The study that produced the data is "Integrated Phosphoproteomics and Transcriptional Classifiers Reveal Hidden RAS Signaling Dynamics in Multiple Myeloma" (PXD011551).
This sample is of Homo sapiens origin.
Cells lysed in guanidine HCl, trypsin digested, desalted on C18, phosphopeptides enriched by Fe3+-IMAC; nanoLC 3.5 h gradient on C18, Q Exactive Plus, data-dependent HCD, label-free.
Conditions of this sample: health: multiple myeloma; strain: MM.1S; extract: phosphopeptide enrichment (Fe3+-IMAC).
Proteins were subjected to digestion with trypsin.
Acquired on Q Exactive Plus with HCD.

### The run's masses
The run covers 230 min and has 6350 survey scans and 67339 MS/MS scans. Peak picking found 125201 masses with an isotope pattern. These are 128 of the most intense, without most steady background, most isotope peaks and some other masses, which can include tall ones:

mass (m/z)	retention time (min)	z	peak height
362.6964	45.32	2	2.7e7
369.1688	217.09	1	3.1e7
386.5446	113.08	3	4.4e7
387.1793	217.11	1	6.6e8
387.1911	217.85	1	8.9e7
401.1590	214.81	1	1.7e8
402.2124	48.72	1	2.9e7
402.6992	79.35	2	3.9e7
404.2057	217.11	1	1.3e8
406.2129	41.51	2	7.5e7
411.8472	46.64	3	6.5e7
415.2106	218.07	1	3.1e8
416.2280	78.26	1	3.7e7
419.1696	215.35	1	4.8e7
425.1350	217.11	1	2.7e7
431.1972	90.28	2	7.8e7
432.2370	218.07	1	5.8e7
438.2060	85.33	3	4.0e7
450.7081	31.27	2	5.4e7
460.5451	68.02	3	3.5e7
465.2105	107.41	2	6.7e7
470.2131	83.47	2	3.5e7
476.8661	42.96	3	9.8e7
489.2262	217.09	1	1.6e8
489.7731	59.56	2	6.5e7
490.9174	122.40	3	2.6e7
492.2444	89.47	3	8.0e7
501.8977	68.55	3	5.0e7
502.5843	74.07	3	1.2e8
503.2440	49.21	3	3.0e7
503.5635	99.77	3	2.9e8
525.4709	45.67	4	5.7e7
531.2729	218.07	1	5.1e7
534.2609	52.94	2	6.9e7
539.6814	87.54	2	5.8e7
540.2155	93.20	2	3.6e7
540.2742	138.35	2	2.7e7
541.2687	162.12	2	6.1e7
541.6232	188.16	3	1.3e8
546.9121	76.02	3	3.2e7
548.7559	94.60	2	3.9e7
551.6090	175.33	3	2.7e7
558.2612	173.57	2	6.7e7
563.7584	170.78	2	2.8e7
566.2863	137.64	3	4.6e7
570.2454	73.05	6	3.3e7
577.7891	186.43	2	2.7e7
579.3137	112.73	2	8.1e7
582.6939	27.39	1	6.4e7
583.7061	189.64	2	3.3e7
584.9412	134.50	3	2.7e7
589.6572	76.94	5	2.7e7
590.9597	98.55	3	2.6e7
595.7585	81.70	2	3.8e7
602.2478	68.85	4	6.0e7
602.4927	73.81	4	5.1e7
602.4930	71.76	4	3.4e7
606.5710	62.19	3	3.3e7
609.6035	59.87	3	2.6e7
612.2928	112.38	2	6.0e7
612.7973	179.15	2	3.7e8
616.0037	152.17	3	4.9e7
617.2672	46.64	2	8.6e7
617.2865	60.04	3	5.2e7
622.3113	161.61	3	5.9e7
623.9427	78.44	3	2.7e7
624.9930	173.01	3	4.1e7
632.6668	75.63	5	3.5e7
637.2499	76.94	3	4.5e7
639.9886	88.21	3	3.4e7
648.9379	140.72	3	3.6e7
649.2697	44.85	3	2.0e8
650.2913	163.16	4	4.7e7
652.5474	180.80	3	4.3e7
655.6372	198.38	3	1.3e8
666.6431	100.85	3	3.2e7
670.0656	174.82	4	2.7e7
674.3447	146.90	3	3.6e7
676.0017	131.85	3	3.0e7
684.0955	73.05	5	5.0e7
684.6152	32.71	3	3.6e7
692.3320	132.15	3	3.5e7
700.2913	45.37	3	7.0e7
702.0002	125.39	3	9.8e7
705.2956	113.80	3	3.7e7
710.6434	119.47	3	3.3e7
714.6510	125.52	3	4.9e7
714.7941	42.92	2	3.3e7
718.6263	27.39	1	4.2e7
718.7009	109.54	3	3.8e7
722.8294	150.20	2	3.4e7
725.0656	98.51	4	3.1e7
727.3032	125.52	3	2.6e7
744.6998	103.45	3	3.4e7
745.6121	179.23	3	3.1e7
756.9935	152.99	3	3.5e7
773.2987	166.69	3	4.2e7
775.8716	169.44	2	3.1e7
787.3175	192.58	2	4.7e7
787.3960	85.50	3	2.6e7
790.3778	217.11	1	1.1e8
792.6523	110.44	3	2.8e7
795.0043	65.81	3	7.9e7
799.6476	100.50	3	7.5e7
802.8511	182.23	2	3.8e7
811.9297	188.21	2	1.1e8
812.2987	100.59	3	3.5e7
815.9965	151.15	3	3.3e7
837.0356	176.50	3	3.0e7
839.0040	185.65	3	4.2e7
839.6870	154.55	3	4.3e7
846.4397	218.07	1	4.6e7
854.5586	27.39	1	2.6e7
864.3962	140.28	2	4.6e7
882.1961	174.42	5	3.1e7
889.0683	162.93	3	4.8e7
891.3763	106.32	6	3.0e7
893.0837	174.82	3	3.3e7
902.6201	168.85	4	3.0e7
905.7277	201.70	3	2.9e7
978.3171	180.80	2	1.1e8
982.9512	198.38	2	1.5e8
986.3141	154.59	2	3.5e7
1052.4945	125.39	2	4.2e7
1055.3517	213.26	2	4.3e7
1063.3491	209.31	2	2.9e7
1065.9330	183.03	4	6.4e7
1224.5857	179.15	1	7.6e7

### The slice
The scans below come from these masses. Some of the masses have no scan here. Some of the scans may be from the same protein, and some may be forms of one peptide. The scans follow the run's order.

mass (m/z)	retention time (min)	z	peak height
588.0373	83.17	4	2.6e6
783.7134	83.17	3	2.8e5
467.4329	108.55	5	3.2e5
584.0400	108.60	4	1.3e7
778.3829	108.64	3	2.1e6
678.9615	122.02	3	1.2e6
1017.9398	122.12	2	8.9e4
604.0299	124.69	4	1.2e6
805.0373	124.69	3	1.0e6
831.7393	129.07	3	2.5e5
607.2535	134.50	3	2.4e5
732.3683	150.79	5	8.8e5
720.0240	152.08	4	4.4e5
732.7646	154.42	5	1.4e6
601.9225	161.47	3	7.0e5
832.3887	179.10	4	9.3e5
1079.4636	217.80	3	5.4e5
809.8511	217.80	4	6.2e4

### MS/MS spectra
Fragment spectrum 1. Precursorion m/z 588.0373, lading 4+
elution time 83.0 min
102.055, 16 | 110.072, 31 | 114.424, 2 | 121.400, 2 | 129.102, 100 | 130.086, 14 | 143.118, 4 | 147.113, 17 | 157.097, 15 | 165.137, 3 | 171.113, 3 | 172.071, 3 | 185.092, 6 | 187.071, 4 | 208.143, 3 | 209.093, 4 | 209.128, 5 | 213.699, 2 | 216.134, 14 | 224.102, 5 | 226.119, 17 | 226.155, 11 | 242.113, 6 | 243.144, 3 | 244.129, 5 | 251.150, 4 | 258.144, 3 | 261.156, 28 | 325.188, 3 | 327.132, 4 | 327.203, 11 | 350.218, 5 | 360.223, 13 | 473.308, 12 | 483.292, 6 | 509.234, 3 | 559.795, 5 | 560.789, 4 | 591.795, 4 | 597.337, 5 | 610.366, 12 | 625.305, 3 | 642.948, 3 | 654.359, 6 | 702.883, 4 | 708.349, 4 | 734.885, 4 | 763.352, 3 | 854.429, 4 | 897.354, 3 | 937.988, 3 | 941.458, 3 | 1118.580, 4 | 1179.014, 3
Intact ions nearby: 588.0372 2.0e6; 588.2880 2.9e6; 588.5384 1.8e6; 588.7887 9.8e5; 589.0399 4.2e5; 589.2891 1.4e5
Peaks accounted for:
- y1 +K, 147.113
- y2 +N, 261.156
- y3 +V, 360.223
- y4 +L, 473.308
- y5 +H, 610.366
- b2 +KP, 226.155
- b3++ +S, 157.097
- b5 +GL, 483.292
- b6 +N, 597.337
- b7 +G, 654.359
- b9 +EA, 854.429
- b10 +S, 941.458
- y1-H2O, 129.102
- y1-NH3, 130.086
- y2-H2O, 243.144
- y2-NH3, 244.129
- y10-H3PO4++, 591.795
- y13-H3PO4++, 734.885
- b2-H2O, 208.143
- b2-NH3, 209.128
- int GL-CO, 143.118
- int GL, 171.113
- int NG, 172.071
- int PS, 185.092
- int GE, 187.071
- int SK, 216.134
- int PSG-H2O, 224.102
- int PSG, 242.113
- int HL, 251.150
- int SGL, 258.144
- int LVN, 327.203
- int VHL, 350.218
- imm E, 102.055
- imm H, 110.072
Sequence: KPSGLNGEASKS[Phospho]QEM[Oxidation]VHLVNK
Match confidence: 90%
Alternative assignments: KPSGLNGEAS[Phospho]KSQEM[Oxidation]VHLVNK (confidence 5%)
Too few site-determining ions to place the modification firmly.
Source protein: CD44 antigen (CD44, P16070)

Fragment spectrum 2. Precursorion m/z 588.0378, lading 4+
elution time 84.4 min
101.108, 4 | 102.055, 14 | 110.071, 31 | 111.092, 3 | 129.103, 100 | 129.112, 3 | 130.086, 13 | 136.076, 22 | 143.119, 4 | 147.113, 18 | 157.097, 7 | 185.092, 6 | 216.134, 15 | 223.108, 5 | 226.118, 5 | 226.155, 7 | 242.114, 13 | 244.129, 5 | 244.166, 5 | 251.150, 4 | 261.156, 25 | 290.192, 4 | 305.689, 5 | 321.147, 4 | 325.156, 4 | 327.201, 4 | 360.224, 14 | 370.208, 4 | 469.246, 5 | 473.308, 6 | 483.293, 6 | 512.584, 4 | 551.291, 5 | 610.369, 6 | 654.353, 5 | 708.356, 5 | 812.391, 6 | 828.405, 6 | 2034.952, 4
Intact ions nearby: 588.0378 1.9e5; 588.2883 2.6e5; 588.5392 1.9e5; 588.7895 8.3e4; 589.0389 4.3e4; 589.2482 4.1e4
Peaks accounted for:
- y1 +K, 147.113
- y2 +N, 261.156
- y3 +V, 360.224
- y4 +L, 473.308
- y5 +H, 610.369
- y5++, 305.689
- b2 +KP, 226.155
- b3++ +S, 157.097
- b4 +G, 370.208
- b5 +L, 483.293
- b7 +NG, 654.353
- y1-H2O, 129.103
- y1-NH3, 130.086
- y2-NH3, 244.129
- a1, 101.108
- int PSG, 242.114
- int LVN, 327.201
- imm E, 102.055
- imm H, 110.071
Sequence: KPSGLNGEAS[Phospho]KSQEM[Oxidation]VHLVNK
Match confidence: 50%
Alternative assignments: KPSGLNGEASKS[Phospho]QEM[Oxidation]VHLVNK (confidence 50%)
Too few site-determining ions to place the modification firmly.
Source protein: CD44 antigen (CD44, P16070)

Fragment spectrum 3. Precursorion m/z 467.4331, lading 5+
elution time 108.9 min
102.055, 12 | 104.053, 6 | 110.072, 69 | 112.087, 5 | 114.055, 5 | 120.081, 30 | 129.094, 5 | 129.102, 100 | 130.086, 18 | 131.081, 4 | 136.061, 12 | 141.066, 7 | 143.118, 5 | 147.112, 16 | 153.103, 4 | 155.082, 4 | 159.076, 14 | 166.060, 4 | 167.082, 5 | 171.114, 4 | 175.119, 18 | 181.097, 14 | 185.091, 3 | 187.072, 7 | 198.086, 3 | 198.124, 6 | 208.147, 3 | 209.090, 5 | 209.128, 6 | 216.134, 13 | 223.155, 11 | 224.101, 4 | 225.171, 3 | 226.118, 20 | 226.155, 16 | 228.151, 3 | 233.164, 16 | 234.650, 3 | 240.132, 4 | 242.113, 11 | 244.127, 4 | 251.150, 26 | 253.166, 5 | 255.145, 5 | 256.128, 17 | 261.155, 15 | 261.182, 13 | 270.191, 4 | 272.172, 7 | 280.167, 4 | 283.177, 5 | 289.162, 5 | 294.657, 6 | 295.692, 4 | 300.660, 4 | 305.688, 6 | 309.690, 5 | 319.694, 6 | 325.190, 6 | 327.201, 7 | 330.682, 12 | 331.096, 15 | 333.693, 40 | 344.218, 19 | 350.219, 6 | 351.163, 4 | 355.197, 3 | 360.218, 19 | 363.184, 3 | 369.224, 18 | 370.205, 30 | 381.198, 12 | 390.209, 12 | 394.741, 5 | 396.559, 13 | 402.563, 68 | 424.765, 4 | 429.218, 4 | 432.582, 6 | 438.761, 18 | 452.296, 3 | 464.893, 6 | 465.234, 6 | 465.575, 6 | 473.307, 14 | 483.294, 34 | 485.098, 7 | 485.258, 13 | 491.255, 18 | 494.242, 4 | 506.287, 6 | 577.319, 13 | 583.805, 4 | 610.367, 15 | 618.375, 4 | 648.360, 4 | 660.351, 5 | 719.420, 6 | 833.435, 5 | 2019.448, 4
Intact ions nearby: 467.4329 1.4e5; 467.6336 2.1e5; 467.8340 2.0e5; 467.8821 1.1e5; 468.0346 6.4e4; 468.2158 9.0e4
Relative to scan 1, the neutral mass is about 15.99 Da lighter. Shared peaks include that scan's b2, b5, y1, y2, y3, y4 and y5.
Peaks accounted for:
- y1 +K, 147.112
- y2 +N, 261.155
- y2++, 131.081
- y3 +V, 360.218
- y4 +L, 473.307
- y5 +H, 610.367
- y5++, 305.688
- y8++ +EMV, 485.258
- y11+++ +KS[Phospho]Q, 464.893
- b2 +KP, 226.155
- b4 +SG, 370.205
- b5 +L, 483.294
- y1-H2O, 129.102
- y1-NH3, 130.086
- y2-NH3, 244.127
- y10-H3PO4++, 583.805
- b2-H2O, 208.147
- b2-NH3, 209.128
- int PSG-H2O, 224.101
- int PSG, 242.113
- int LVN, 327.201
- int VHL, 350.219
- int PSGL, 355.197
- imm E, 102.055
- imm M, 104.053
- imm H, 110.072
Sequence: KPSGLNGEASKS[Phospho]QEMVHLVNK
Match confidence: 85%
Alternative assignments: KPSGLNGEAS[Phospho]KSQEMVHLVNK (confidence 15%)
Too few site-determining ions to place the modification firmly.
Source protein: CD44 antigen (CD44, P16070)

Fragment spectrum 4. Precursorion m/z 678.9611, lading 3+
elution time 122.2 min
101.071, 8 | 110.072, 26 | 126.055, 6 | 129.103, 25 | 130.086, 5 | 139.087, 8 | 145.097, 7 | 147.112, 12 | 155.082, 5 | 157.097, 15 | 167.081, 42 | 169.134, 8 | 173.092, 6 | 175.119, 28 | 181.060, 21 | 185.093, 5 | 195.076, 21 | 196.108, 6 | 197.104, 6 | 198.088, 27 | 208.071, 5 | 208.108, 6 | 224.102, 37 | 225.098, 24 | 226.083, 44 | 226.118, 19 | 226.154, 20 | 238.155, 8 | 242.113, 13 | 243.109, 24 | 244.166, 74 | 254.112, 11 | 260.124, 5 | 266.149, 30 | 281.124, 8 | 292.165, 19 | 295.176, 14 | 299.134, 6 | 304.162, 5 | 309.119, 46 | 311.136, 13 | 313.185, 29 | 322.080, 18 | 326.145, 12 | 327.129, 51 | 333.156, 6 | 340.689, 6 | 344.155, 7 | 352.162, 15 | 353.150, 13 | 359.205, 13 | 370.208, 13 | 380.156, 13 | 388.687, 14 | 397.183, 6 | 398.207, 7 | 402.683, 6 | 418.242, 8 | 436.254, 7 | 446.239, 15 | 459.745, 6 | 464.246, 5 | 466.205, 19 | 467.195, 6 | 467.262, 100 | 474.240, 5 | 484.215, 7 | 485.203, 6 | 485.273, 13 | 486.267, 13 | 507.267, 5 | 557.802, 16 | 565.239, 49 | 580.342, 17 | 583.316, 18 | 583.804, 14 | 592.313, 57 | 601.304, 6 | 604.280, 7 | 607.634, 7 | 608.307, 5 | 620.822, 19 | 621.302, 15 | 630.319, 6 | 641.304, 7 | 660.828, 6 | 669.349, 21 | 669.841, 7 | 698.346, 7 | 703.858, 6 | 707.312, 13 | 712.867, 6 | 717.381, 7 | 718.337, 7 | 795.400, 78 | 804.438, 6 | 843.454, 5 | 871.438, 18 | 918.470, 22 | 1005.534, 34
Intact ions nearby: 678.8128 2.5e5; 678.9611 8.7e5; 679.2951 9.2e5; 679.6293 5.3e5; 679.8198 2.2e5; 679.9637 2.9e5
Peaks accounted for:
- y1 +K, 147.112
- y2 +P, 244.166
- y5 +PGS[Phospho], 565.239
- b2 +QN, 243.109
- b3 +T, 344.155
- y1-H2O, 129.103
- y1-NH3, 130.086
- y2-H2O, 226.154
- y3-H3PO4, 313.185
- y3-H3PO4++, 157.097
- y4-H3PO4, 370.208
- y5-H3PO4, 467.262
- y6-H3PO4, 580.342
- y7-H3PO4++, 359.205
- y8-H3PO4, 804.438
- y9-H3PO4++, 459.745
- y11-H3PO4++, 557.802
- y12-H3PO4++, 641.304
- y14-H3PO4++, 718.337
- b2-H2O, 225.098
- b2-NH3, 226.083
- b3-H2O, 326.145
- b3-NH3, 327.129
- b4-H2O, 397.183
- b5-H2O, 484.215
- b5-NH3, 485.203
- a1, 101.071
- int SPG-H2O, 224.102
- int SPG, 242.113
- int TAS, 260.124
- int PGS[Phospho], 322.080
- int PVNS, 398.207
- imm H, 110.072
Sequence: QNTASPGS[Phospho]PVNSHLPGS[Phospho]PK
Match confidence: 98%
Source protein: PH and SEC7 domain-containing protein 4 (PSD4, Q8NDX1)

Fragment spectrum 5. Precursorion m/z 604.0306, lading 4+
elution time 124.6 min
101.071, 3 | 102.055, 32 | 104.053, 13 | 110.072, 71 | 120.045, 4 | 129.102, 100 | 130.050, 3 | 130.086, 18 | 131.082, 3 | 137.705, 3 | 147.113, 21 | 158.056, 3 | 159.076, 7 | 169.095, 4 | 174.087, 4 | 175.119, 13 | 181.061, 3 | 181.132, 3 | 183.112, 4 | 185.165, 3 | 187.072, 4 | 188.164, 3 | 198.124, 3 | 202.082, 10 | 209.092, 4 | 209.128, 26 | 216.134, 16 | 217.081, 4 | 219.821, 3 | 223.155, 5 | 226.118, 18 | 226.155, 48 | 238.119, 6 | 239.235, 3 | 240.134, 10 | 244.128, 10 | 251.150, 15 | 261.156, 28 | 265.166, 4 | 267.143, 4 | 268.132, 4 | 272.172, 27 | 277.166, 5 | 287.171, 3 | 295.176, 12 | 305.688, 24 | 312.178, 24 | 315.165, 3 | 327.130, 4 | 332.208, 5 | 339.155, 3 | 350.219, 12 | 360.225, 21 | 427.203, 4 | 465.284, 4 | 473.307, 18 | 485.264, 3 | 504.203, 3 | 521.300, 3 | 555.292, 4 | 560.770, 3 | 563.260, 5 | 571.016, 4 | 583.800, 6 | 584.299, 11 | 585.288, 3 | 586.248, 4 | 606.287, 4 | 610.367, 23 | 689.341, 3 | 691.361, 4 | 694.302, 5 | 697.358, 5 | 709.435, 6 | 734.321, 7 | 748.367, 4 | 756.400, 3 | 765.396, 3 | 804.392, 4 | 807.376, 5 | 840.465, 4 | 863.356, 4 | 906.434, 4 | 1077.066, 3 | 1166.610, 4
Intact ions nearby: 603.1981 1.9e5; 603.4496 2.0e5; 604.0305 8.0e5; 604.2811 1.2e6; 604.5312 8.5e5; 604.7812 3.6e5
Against scan 3, the neutral mass is about 79.96 Da heavier. Shared peaks include that scan's y1, y2, y2++, y3, y4, y5, y5++ and y8++. Shifted by that mass: scan 3's b5 to 563.260.
Peaks accounted for:
- y1 +K, 147.113
- y2 +N, 261.156
- y2++, 131.082
- y3 +V, 360.225
- y4 +L, 473.307
- y5 +H, 610.367
- y5++, 305.688
- y6 +V, 709.435
- y7 +M, 840.465
- y8++ +E, 485.264
- b2 +KP, 226.155
- b5 +S[Phospho]GL, 563.260
- b6++ +N, 339.155
- b7 +G, 734.321
- b8 +E, 863.356
- y1-H2O, 129.102
- y1-NH3, 130.086
- y2-NH3, 244.128
- y10-H3PO4, 1166.610
- y10-H3PO4++, 583.800
- y12-H3PO4++, 691.361
- b2-NH3, 209.128
- b3-H3PO4, 295.176
- b4-NH3++, 217.081
- b5-H3PO4, 465.284
- b8-H3PO4, 765.396
- int AS, 159.076
- int GE, 187.072
- int SK-H2O, 198.124
- int SK, 216.134
- int HL-CO, 223.155
- int HL, 251.150
- int ASK, 287.171
- int VHL, 350.219
- imm Q, 101.071
- imm E, 102.055
- imm M, 104.053
- imm H, 110.072
Sequence: KPS[Phospho]GLNGEASKS[Phospho]QEMVHLVNK
Match confidence: 95%
Source protein: CD44 antigen (CD44, P16070)

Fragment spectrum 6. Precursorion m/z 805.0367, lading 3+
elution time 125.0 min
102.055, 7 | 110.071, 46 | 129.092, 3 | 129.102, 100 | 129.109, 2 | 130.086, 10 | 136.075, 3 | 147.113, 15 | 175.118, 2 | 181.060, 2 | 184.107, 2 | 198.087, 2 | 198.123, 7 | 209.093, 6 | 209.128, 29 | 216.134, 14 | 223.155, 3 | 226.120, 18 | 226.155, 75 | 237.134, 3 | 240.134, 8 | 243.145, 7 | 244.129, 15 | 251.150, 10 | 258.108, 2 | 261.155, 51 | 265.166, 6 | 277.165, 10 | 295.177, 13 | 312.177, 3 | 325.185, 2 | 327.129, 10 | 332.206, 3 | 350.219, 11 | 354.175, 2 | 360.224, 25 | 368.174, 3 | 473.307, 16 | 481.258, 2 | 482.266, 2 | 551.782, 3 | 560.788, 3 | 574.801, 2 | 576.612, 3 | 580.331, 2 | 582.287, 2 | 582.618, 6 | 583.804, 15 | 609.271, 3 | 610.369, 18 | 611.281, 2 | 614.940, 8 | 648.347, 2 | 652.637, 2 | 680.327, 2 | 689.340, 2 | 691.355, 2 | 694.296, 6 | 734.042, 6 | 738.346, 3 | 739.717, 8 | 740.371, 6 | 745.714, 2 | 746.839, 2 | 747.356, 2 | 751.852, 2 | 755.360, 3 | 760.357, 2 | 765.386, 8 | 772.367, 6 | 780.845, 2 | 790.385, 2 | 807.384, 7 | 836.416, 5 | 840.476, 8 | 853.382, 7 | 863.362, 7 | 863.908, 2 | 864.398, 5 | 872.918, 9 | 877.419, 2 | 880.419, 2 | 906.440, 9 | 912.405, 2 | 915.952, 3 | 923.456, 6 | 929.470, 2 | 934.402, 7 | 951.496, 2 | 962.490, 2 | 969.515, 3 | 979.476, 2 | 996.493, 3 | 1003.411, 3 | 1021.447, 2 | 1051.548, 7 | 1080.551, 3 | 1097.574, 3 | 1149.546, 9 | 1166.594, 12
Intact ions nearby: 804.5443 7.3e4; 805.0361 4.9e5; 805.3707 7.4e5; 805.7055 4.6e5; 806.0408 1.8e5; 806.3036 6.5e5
The same neutral mass as scan 5, in a different charge state and at about the same time. The peaks in common include that scan's b2, b8, y1, y2, y3, y4, y5 and y7.
Peaks accounted for:
- y1 +K, 147.113
- y2 +N, 261.155
- y3 +V, 360.224
- y4 +L, 473.307
- y5 +H, 610.369
- y7 +MV, 840.476
- y8 +E, 969.515
- y9 +Q, 1097.574
- b2 +KP, 226.155
- b8, 863.362
- b9 +A, 934.402
- y1-H2O, 129.102
- y1-NH3, 130.086
- y2-H2O, 243.145
- y2-NH3, 244.129
- y9-NH3, 1080.551
- y10-H3PO4, 1166.594
- y10-H3PO4++, 583.804
- b2-NH3, 209.128
- b3-H3PO4, 295.177
- b8-H3PO4, 765.386
- b10-H3PO4, 923.456
- b11-H3PO4, 1051.548
- b16-H3PO4++, 853.382
- int SK-H2O, 198.123
- int SK, 216.134
- int HL-CO, 223.155
- int VH, 237.134
- int HL, 251.150
- int QE, 258.108
- int VHL, 350.219
- int MVH, 368.174
- int MVHL, 481.258
- imm E, 102.055
- imm H, 110.071
Sequence: KPS[Phospho]GLNGEASKS[Phospho]QEMVHLVNK
Match confidence: 99%
Source protein: CD44 antigen (CD44, P16070)

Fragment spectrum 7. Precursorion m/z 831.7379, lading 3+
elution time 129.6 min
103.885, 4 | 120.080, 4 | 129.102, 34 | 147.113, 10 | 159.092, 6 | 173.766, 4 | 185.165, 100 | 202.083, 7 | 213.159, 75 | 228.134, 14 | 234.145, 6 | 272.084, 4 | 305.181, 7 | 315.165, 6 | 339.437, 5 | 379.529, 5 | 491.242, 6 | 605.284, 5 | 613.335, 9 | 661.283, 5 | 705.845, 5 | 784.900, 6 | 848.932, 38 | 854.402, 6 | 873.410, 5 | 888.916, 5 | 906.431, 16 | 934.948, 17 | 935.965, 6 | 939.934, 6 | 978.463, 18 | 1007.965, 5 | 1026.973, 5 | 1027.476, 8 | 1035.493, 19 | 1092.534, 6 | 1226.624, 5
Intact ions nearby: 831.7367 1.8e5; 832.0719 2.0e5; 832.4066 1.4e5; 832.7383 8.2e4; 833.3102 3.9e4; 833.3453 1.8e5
Peaks accounted for:
- y1 +K, 147.113
- y2 +S, 234.145
- y3 +A, 305.181
- y5 +GE, 491.242
- y6 +N, 605.284
- b2 +LV, 213.159
- y1-H2O, 129.102
- y12-H2O++, 613.335
- y15-H2O++, 784.900
- y17-H2O++, 848.932
- y21-H3PO4++, 1035.493
- a2, 185.165
- int IN, 228.134
Sequence: LVINS[Phospho]GN[Deamidated]GAVEDRKPSGLNGEASK
Match confidence: 55%
Alternative assignments: LVINS[Phospho]GNGAVEDRKPSGLN[Deamidated]GEASK (confidence 15%); LVIN[Deamidated]S[Phospho]GNGAVEDRKPSGLNGEASK (confidence 10%); LVINSGNGAVEDRKPS[Phospho]GLNGEASK with an M+1 precursor (confidence 5%)
Source protein: CD44 antigen (CD44, P16070)

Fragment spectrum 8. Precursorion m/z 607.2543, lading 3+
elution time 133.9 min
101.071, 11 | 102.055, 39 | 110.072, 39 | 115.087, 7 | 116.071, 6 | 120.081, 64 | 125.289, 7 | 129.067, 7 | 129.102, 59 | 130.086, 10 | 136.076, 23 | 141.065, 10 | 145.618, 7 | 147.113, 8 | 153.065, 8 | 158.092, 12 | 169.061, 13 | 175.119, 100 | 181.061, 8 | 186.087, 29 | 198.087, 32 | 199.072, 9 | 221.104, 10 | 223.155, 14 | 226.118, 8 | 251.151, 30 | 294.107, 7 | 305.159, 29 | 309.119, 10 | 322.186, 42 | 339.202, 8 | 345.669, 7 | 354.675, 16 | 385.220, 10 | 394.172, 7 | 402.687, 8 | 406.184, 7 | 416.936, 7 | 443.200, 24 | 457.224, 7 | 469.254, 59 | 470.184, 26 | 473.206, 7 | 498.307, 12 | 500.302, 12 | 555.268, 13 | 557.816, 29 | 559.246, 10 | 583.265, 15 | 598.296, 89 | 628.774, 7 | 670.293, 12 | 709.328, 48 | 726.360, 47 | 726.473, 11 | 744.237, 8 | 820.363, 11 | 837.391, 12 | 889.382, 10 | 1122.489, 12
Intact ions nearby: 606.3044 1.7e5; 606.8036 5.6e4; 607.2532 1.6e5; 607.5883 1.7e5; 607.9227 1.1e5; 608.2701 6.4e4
Peaks accounted for:
- y1 +R, 175.119
- y2 +F, 322.186
- y3 +F, 469.254
- y4 +E, 598.296
- y5 +Q, 726.360
- b2 +AN, 186.087
- b4 +M[Oxidation]H, 470.184
- b5 +I, 583.265
- b6 +S, 670.293
- y2-NH3, 305.159
- y5-NH3, 709.328
- y5-H2O++, 354.675
- y6-NH3, 837.391
- b2-NH3, 169.061
- b4-CH4SO, 406.184
- a2, 158.092
- a5, 555.268
- int HI-CO, 223.155
- int HI, 251.151
- imm Q, 101.071
- imm E, 102.055
- imm H, 110.072
- imm F, 120.081
Sequence: ANM[Oxidation]HISES[Phospho]QQEFFR
Match confidence: 90%
Alternative assignments: ANM[Oxidation]HIS[Phospho]ESQQEFFR (confidence 10%)
Too few site-determining ions to place the modification firmly.
Source protein: Uncharacterized protein C1orf21 (C1orf21, Q9H246)

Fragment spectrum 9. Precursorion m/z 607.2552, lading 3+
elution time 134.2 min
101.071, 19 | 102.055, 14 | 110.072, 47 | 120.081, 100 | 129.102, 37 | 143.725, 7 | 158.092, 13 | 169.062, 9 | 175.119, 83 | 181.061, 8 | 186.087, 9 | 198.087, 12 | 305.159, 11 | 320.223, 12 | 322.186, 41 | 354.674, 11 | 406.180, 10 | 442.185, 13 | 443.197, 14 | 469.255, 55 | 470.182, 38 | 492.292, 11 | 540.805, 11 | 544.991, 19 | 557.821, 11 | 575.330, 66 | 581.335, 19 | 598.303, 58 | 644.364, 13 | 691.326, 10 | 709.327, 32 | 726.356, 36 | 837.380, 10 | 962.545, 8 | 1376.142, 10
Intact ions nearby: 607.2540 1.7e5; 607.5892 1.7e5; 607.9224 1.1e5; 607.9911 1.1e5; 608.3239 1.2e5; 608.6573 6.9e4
The same precursor as scan 8 and at about the same time. A modification may sit on another residue here, which would move the fragments between the two sites. The peaks in common include that scan's b2, b4, y1, y2, y3, y4 and y5.
Peaks accounted for:
- y1 +R, 175.119
- y2 +F, 322.186
- y3 +F, 469.255
- y4 +E, 598.303
- y5 +Q, 726.356
- b2 +AN, 186.087
- b4 +M[Oxidation]H, 470.182
- y2-NH3, 305.159
- y5-NH3, 709.327
- y5-H2O++, 354.674
- b2-NH3, 169.062
- b4-CH4SO, 406.180
- a2, 158.092
- a4, 442.185
- imm Q, 101.071
- imm E, 102.055
- imm H, 110.072
- imm F, 120.081
Sequence: ANM[Oxidation]HIS[Phospho]ESQQEFFR
Match confidence: 60%
Alternative assignments: ANM[Oxidation]HISES[Phospho]QQEFFR (confidence 40%)
Too few site-determining ions to place the modification firmly.
Source protein: Uncharacterized protein C1orf21 (C1orf21, Q9H246)

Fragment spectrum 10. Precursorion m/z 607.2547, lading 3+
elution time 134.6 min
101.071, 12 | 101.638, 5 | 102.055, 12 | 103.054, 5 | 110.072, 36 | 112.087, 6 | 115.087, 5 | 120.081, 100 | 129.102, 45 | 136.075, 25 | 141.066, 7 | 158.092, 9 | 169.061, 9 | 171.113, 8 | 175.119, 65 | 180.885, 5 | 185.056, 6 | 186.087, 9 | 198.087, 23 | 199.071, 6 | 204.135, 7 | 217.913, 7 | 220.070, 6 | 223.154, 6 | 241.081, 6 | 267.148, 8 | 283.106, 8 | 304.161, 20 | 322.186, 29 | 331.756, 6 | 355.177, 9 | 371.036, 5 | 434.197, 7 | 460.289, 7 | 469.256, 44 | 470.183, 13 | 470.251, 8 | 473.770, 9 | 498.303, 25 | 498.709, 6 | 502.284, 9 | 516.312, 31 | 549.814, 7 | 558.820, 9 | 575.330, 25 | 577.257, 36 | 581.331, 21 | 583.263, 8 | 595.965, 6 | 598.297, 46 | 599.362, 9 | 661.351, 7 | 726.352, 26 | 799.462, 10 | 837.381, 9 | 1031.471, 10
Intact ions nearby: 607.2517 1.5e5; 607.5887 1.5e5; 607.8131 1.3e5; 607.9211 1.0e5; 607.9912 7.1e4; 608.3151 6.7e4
The same precursor as scan 8. The peaks in common include that scan's b2, b4, b5, y1, y2, y3, y4 and y5.
Peaks accounted for:
- y1 +R, 175.119
- y2 +F, 322.186
- y3 +F, 469.256
- y4 +E, 598.297
- y5 +Q, 726.352
- b2 +AN, 186.087
- b4 +M[Oxidation]H, 470.183
- b5 +I, 583.263
- y6-NH3, 837.381
- b2-NH3, 169.061
- b9-H3PO4++, 498.709
- a2, 158.092
- imm Q, 101.071
- imm E, 102.055
- imm H, 110.072
- imm R-NH3, 112.087
- imm F, 120.081
Sequence: ANM[Oxidation]HISES[Phospho]QQEFFR
Match confidence: 60%
Alternative assignments: ANM[Oxidation]HIS[Phospho]ESQQEFFR (confidence 40%)
Too few site-determining ions to place the modification firmly.
Source protein: Uncharacterized protein C1orf21 (C1orf21, Q9H246)

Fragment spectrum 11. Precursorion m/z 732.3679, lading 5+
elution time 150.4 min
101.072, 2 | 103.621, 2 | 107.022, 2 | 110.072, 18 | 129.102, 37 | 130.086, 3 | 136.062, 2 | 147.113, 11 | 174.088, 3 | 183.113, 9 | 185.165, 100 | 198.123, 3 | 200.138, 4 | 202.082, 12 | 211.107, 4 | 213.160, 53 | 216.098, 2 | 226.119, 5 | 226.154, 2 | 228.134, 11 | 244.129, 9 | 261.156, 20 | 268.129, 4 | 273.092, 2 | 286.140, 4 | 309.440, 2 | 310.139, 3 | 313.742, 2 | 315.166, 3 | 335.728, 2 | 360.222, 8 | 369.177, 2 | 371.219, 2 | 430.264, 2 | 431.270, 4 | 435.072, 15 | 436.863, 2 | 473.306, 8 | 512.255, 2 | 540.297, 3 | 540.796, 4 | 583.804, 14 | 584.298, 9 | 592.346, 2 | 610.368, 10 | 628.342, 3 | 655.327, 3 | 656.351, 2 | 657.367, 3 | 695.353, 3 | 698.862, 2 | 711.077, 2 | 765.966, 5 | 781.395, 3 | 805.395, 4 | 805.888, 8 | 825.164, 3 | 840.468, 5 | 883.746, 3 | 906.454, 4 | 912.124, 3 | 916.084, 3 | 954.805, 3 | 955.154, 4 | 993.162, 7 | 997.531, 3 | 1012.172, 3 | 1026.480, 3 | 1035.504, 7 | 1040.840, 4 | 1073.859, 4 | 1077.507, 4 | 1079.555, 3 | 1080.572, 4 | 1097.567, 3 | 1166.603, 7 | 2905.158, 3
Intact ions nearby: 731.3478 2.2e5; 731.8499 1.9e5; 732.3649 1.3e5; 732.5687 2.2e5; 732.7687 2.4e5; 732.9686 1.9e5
Relative to scan 5, this peptide measures about 1244.71 Da heavier. Recurring here: that scan's y1, y2, y3, y4, y5 and y7.
Peaks accounted for:
- y1 +K, 147.113
- y2 +N, 261.156
- y3 +V, 360.222
- y4 +L, 473.306
- y5 +H, 610.368
- y7 +MV, 840.468
- y9 +QE, 1097.567
- y17+++, 655.327
- b2 +LV, 213.160
- y1-H2O, 129.102
- y1-NH3, 130.086
- y2-NH3, 244.129
- y9-H2O, 1079.555
- y9-H2O++, 540.297
- y10-H3PO4, 1166.603
- y10-H3PO4++, 583.804
- a2, 185.165
- int NS-CO, 174.088
- int IN-CO, 200.138
- int NS, 202.082
- int KP, 226.154
- int IN, 228.134
- int INS, 315.166
- imm Q, 101.072
- imm H, 110.072
- y9-H2O++ 13C, 540.796
Sequence: LVINSGNGAVEDRKPSGLNGEASKS[Phospho]QEMVHLVNK
Match confidence: 80%
Alternative assignments: anything else (confidence 20%)
Source protein: CD44 antigen (CD44, P16070), if the peptide is right

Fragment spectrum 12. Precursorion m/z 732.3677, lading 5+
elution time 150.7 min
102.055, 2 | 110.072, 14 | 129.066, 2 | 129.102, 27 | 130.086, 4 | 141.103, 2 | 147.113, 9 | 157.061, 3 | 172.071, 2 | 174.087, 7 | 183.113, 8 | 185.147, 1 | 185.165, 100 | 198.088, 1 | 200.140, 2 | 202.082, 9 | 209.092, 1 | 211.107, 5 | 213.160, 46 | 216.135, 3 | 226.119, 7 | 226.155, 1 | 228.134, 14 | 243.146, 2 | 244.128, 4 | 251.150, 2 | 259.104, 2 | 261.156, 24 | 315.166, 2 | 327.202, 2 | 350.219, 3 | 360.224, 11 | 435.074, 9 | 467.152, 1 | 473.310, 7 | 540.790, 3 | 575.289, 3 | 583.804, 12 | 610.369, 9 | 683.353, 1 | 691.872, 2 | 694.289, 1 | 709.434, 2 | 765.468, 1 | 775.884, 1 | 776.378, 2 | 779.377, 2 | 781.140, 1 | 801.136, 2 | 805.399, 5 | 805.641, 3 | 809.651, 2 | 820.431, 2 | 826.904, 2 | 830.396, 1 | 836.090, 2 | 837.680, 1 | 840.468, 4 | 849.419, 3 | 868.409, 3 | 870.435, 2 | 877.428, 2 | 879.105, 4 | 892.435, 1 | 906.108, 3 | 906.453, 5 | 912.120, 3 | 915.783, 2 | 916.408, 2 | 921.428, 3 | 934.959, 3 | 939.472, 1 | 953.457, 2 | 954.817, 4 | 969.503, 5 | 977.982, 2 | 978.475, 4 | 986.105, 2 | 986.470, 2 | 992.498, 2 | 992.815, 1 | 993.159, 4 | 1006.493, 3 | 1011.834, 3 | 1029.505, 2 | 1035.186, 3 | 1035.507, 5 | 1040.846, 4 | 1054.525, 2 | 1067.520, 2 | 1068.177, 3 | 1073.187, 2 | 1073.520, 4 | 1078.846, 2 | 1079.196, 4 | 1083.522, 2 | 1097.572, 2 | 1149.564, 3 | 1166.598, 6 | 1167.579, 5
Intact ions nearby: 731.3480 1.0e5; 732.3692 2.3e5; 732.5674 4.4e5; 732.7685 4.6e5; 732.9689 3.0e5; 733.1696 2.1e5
Against scan 5, this peptide measures about 1244.71 Da heavier. The peaks in common include that scan's y1, y2, y3, y4, y5, y6 and y7.
Peaks accounted for:
- y1 +K, 147.113
- y2 +N, 261.156
- y3 +V, 360.224
- y4 +L, 473.310
- y5 +H, 610.369
- y6 +V, 709.434
- y7 +M, 840.468
- y8 +E, 969.503
- y9 +Q, 1097.572
- y13++, 775.884
- y30+++, 1073.520
- b2 +LV, 213.160
- b21++, 1054.525
- y1-H2O, 129.102
- y1-NH3, 130.086
- y2-H2O, 243.146
- y2-NH3, 244.128
- y10-H3PO4, 1166.598
- y10-H3PO4++, 583.804
- a2, 185.165
- int GA, 129.066
- int GN, 172.071
- int NS-CO, 174.087
- int IN-CO, 200.140
- int NS, 202.082
- int SK, 216.135
- int KP, 226.155
- int IN, 228.134
- int HL, 251.150
- int NSG, 259.104
- int INS, 315.166
- int VIN, 327.202
- int VHL, 350.219
- imm E, 102.055
- imm H, 110.072
Sequence: LVINSGNGAVEDRKPSGLNGEASKS[Phospho]QEMVHLVNK
Match confidence: 80%
Alternative assignments: anything else (confidence 20%)
Source protein: CD44 antigen (CD44, P16070), if the peptide is right

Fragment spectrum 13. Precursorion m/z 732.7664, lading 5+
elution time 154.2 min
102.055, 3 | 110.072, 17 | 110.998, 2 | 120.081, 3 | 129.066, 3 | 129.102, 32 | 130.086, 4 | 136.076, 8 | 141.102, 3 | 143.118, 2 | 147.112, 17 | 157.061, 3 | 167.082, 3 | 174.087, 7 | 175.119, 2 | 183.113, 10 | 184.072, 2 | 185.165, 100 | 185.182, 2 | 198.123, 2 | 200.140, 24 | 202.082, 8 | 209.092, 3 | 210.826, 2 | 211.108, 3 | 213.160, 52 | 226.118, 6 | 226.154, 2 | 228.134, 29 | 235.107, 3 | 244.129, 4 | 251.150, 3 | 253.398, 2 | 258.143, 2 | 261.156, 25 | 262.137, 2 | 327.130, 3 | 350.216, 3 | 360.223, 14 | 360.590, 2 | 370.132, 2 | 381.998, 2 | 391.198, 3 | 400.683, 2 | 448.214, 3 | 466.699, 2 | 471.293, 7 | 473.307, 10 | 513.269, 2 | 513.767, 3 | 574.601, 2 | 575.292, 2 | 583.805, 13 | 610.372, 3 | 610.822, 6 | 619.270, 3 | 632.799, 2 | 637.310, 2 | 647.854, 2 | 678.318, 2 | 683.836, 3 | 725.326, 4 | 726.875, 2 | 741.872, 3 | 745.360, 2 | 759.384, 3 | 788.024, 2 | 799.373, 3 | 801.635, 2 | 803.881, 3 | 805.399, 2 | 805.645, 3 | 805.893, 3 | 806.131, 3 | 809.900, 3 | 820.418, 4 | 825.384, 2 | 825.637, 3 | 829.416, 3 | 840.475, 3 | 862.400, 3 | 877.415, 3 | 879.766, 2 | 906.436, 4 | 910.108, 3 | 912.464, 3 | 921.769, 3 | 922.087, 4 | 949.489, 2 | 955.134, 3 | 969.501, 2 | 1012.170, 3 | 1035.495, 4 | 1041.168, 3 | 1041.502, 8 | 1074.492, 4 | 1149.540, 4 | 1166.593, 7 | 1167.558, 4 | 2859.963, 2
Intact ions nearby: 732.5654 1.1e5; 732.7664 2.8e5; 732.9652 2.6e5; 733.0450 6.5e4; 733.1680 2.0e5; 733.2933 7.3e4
Peaks accounted for:
- y1 +K, 147.112
- y2 +N, 261.156
- y3 +V, 360.223
- y4 +L, 473.307
- y5 +H, 610.372
- y7 +MV, 840.475
- y21++, 1167.558
- y32+++, 1149.540
- b2 +LV, 213.160
- y1-H2O, 129.102
- y1-NH3, 130.086
- y2-NH3, 244.129
- y10-H3PO4, 1166.593
- y10-H3PO4++, 583.805
- y11-H3PO4++, 647.854
- y13-H3PO4++, 726.875
- a2, 185.165
- int GA, 129.066
- int NS-CO, 174.087
- int NS-H2O, 184.072
- int IN-CO, 200.140
- int NS, 202.082
- int KP, 226.154
- int IN, 228.134
- int HL, 251.150
- int SGL, 258.143
- int VHL, 350.216
- imm E, 102.055
- imm H, 110.072
Sequence: LVINSGNGAVEDRKPSGLN[Deamidated]GEASKS[Phospho]QEMVHLVNK with an M+1 precursor
Match confidence: 65%
Alternative assignments: LVINSGN[Deamidated]GAVEDRKPSGLNGEASKS[Phospho]QEMVHLVNK with an M+1 precursor (confidence 15%); LVINSGNGAVEDRKPSGLNGEASKS[Phospho]QEMVHLVNK with an M+2 precursor (confidence 5%); anything else (confidence 15%)
The 1 Da shift has two readings: isotope or deamidation.
Source protein: CD44 antigen (CD44, P16070)

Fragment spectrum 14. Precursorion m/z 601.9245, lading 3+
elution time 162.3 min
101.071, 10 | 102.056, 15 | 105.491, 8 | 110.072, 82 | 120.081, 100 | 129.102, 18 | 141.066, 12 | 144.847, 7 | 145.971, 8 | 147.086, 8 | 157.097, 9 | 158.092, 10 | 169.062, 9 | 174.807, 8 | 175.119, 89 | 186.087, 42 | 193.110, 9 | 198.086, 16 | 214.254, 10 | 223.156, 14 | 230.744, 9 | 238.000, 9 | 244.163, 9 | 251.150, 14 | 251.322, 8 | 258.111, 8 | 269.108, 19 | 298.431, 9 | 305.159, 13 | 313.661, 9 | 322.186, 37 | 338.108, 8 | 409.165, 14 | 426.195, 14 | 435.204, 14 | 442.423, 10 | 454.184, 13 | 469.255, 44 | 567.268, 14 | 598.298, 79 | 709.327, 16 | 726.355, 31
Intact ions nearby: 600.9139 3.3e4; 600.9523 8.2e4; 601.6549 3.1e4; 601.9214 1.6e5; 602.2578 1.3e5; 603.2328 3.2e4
Relative to scan 8, this peptide measures about 15.99 Da lighter. Shared peaks include scan 8's b2, y1, y2, y3, y4 and y5. Moved by the same mass: that scan's b4 to 454.184, b5 to 567.268.
Peaks accounted for:
- y1 +R, 175.119
- y2 +F, 322.186
- y3 +F, 469.255
- y4 +E, 598.298
- y5 +Q, 726.355
- b2 +AN, 186.087
- b4 +MH, 454.184
- b5 +I, 567.268
- y2-NH3, 305.159
- y5-NH3, 709.327
- b2-NH3, 169.062
- a2, 158.092
- int HI-CO, 223.156
- int HI, 251.150
- int MH, 269.108
- imm Q, 101.071
- imm E, 102.056
- imm H, 110.072
- imm F, 120.081
Sequence: ANMHISES[Phospho]QQEFFR
Match confidence: 65%
Alternative assignments: ANMHIS[Phospho]ESQQEFFR (confidence 35%)
Too few site-determining ions to place the modification firmly.
Source protein: Uncharacterized protein C1orf21 (C1orf21, Q9H246)

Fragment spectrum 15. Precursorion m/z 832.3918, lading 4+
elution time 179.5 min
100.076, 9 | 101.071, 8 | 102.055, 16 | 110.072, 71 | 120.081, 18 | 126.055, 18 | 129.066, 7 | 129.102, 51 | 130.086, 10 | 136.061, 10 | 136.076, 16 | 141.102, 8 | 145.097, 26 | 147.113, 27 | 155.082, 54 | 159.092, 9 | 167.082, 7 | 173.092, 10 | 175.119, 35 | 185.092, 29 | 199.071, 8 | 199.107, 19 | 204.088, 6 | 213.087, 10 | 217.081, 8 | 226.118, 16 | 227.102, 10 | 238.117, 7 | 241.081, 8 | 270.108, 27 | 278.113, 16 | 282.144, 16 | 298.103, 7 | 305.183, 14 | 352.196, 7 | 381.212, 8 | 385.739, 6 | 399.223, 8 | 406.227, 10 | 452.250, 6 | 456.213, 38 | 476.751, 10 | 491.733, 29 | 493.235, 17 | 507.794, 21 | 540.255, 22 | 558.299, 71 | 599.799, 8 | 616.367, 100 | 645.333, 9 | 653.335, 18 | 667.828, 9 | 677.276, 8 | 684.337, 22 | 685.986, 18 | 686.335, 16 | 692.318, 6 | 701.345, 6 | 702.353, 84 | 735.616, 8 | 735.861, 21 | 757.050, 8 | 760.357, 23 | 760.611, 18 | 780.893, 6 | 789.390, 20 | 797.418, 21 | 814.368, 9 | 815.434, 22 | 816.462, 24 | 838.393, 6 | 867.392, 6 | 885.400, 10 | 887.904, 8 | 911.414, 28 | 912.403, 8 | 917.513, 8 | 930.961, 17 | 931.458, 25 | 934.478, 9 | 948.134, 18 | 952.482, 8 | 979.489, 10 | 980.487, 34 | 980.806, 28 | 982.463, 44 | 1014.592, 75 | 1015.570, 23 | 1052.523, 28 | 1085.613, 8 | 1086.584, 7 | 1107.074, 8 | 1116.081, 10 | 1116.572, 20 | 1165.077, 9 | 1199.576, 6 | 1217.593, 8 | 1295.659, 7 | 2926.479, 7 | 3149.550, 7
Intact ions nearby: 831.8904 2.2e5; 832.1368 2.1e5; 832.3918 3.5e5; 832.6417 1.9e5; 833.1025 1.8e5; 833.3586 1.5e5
Peaks accounted for:
- y1 +R, 175.119
- y5, 558.299
- y6 +S, 645.333
- y7 +G, 702.353
- y8 +L, 815.434
- y9 +H, 952.482
- y9++, 476.751
- y12 +ELT, 1295.659
- y15+++ +S[Phospho]GV, 540.255
- y16++ +G, 838.393
- y19+++ +PPW, 685.986
- y27+++, 980.806
- b2 +AT, 173.092
- y7-H2O, 684.337
- y8-H2O, 797.418
- y8-H2O++, 399.223
- y9-H2O, 934.478
- y16-H3PO4++, 789.390
- y18-H3PO4++, 930.961
- y19-H3PO4++, 979.489
- b2-H2O, 155.082
- b3-H2O, 270.108
- a2, 145.097
- int LTH, 352.196
- imm Q, 101.071
- imm E, 102.055
- imm H, 110.072
- imm W, 159.092
- y18-H3PO4++ 13C, 931.458
Sequence: ATDPPESTRQDAPPWGS[Phospho]GVELTHLGSPSAQR with an M+2 precursor
Match confidence: 85%
Alternative assignments: anything else (confidence 15%)
Source protein: PH and SEC7 domain-containing protein 4 (PSD4, Q8NDX1)

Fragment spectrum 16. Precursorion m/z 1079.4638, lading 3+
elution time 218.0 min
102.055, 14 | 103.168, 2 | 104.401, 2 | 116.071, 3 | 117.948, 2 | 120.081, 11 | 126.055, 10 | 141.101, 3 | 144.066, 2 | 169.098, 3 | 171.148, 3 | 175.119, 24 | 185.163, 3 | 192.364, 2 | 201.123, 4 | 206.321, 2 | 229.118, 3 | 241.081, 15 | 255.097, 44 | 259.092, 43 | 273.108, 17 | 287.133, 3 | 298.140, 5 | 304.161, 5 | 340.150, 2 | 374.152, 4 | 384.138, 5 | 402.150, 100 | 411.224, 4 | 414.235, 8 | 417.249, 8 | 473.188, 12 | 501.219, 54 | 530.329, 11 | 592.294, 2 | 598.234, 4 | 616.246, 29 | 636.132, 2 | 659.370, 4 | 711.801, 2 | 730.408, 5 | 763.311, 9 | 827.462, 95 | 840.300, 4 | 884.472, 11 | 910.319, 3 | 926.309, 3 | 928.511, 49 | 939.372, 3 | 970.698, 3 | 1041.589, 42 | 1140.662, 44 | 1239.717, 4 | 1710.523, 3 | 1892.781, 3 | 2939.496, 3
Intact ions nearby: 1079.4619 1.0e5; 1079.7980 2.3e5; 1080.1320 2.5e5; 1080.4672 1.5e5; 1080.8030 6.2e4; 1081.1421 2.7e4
Peaks accounted for:
- y1 +R, 175.119
- y2 +E, 304.161
- y3 +I, 417.249
- y4 +L, 530.329
- y5 +E, 659.370
- y6 +A, 730.408
- y7 +P, 827.462
- y7++, 414.235
- y8 +T, 928.511
- y9 +L, 1041.589
- y10 +V, 1140.662
- y11 +V, 1239.717
- b1 +[Acetyl]-T, 144.066
- b2 +E, 273.108
- b3 +E, 402.150
- b4 +V, 501.219
- b5 +D, 616.246
- b6 +F, 763.311
- y2-NH3, 287.133
- b2-H2O, 255.097
- b3-H2O, 384.138
- b5-H2O, 598.234
- a1, 116.071
- a3, 374.152
- int PA-CO, 141.101
- int PA, 169.098
- int EV-CO, 201.123
- int EV, 229.118
- int EE-H2O, 241.081
- int EE, 259.092
- int PAE, 298.140
- int PAEL, 411.224
- int EEVD, 473.188
- imm E, 102.055
- imm F, 120.081
Sequence: [Acetyl]-TEEVDFLGQDS[Phospho]DGGS[Phospho]EEVVLTPAELIER
Match confidence: 99%
Source protein: DNA replication complex GINS protein SLD5 (GINS4, Q9BRT9)

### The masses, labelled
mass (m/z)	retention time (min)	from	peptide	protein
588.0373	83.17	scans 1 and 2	KPSGLNGEASKS[Phospho]QEM[Oxidation]VHLVNK (site uncertain)	CD44
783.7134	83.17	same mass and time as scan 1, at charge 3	KPSGLNGEASKS[Phospho]QEM[Oxidation]VHLVNK (site uncertain)	CD44
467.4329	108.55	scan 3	KPSGLNGEASKS[Phospho]QEMVHLVNK (site uncertain)	CD44
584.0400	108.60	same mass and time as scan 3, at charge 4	KPSGLNGEASKS[Phospho]QEMVHLVNK (site uncertain)	CD44
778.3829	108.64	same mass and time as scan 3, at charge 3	KPSGLNGEASKS[Phospho]QEMVHLVNK (site uncertain)	CD44
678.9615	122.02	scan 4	QNTASPGS[Phospho]PVNSHLPGS[Phospho]PK	PSD4
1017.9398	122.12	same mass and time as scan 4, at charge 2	QNTASPGS[Phospho]PVNSHLPGS[Phospho]PK	PSD4
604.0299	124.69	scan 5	KPS[Phospho]GLNGEASKS[Phospho]QEMVHLVNK	CD44
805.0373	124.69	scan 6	KPS[Phospho]GLNGEASKS[Phospho]QEMVHLVNK	CD44
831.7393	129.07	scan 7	LVINS[Phospho]GN[Deamidated]GAVEDRKPSGLNGEASK (modification uncertain)	CD44
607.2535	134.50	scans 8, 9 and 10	ANM[Oxidation]HISES[Phospho]QQEFFR (site uncertain)	C1orf21
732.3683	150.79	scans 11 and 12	LVINSGNGAVEDRKPSGLNGEASKS[Phospho]QEMVHLVNK (uncertain)	CD44, if the peptide is right
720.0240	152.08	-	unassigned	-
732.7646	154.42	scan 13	LVINSGNGAVEDRKPSGLN[Deamidated]GEASKS[Phospho]QEMVHLVNK with an M+1 precursor (uncertain)	CD44
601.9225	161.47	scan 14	ANMHISES[Phospho]QQEFFR (site uncertain)	C1orf21
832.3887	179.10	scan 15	ATDPPESTRQDAPPWGS[Phospho]GVELTHLGSPSAQR with an M+2 precursor	PSD4
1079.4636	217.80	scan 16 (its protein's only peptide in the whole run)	[Acetyl]-TEEVDFLGQDS[Phospho]DGGS[Phospho]EEVVLTPAELIER	GINS4 (rests on one peptide)
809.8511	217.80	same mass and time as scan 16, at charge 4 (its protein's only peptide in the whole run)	[Acetyl]-TEEVDFLGQDS[Phospho]DGGS[Phospho]EEVVLTPAELIER	GINS4 (rests on one peptide)

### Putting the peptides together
- Scans 1, 2, 3, 5, 6, 7 and 13: 3 peptides of CD44 antigen (CD44, P16070). These scans cover residues 682-715 of its 742 residues. Scans 11 and 12 may belong here too.
- Scans 4 and 15: 2 peptides of PH and SEC7 domain-containing protein 4 (PSD4, Q8NDX1). These scans cover residues 93-123 and 127-145 of its 1056 residues.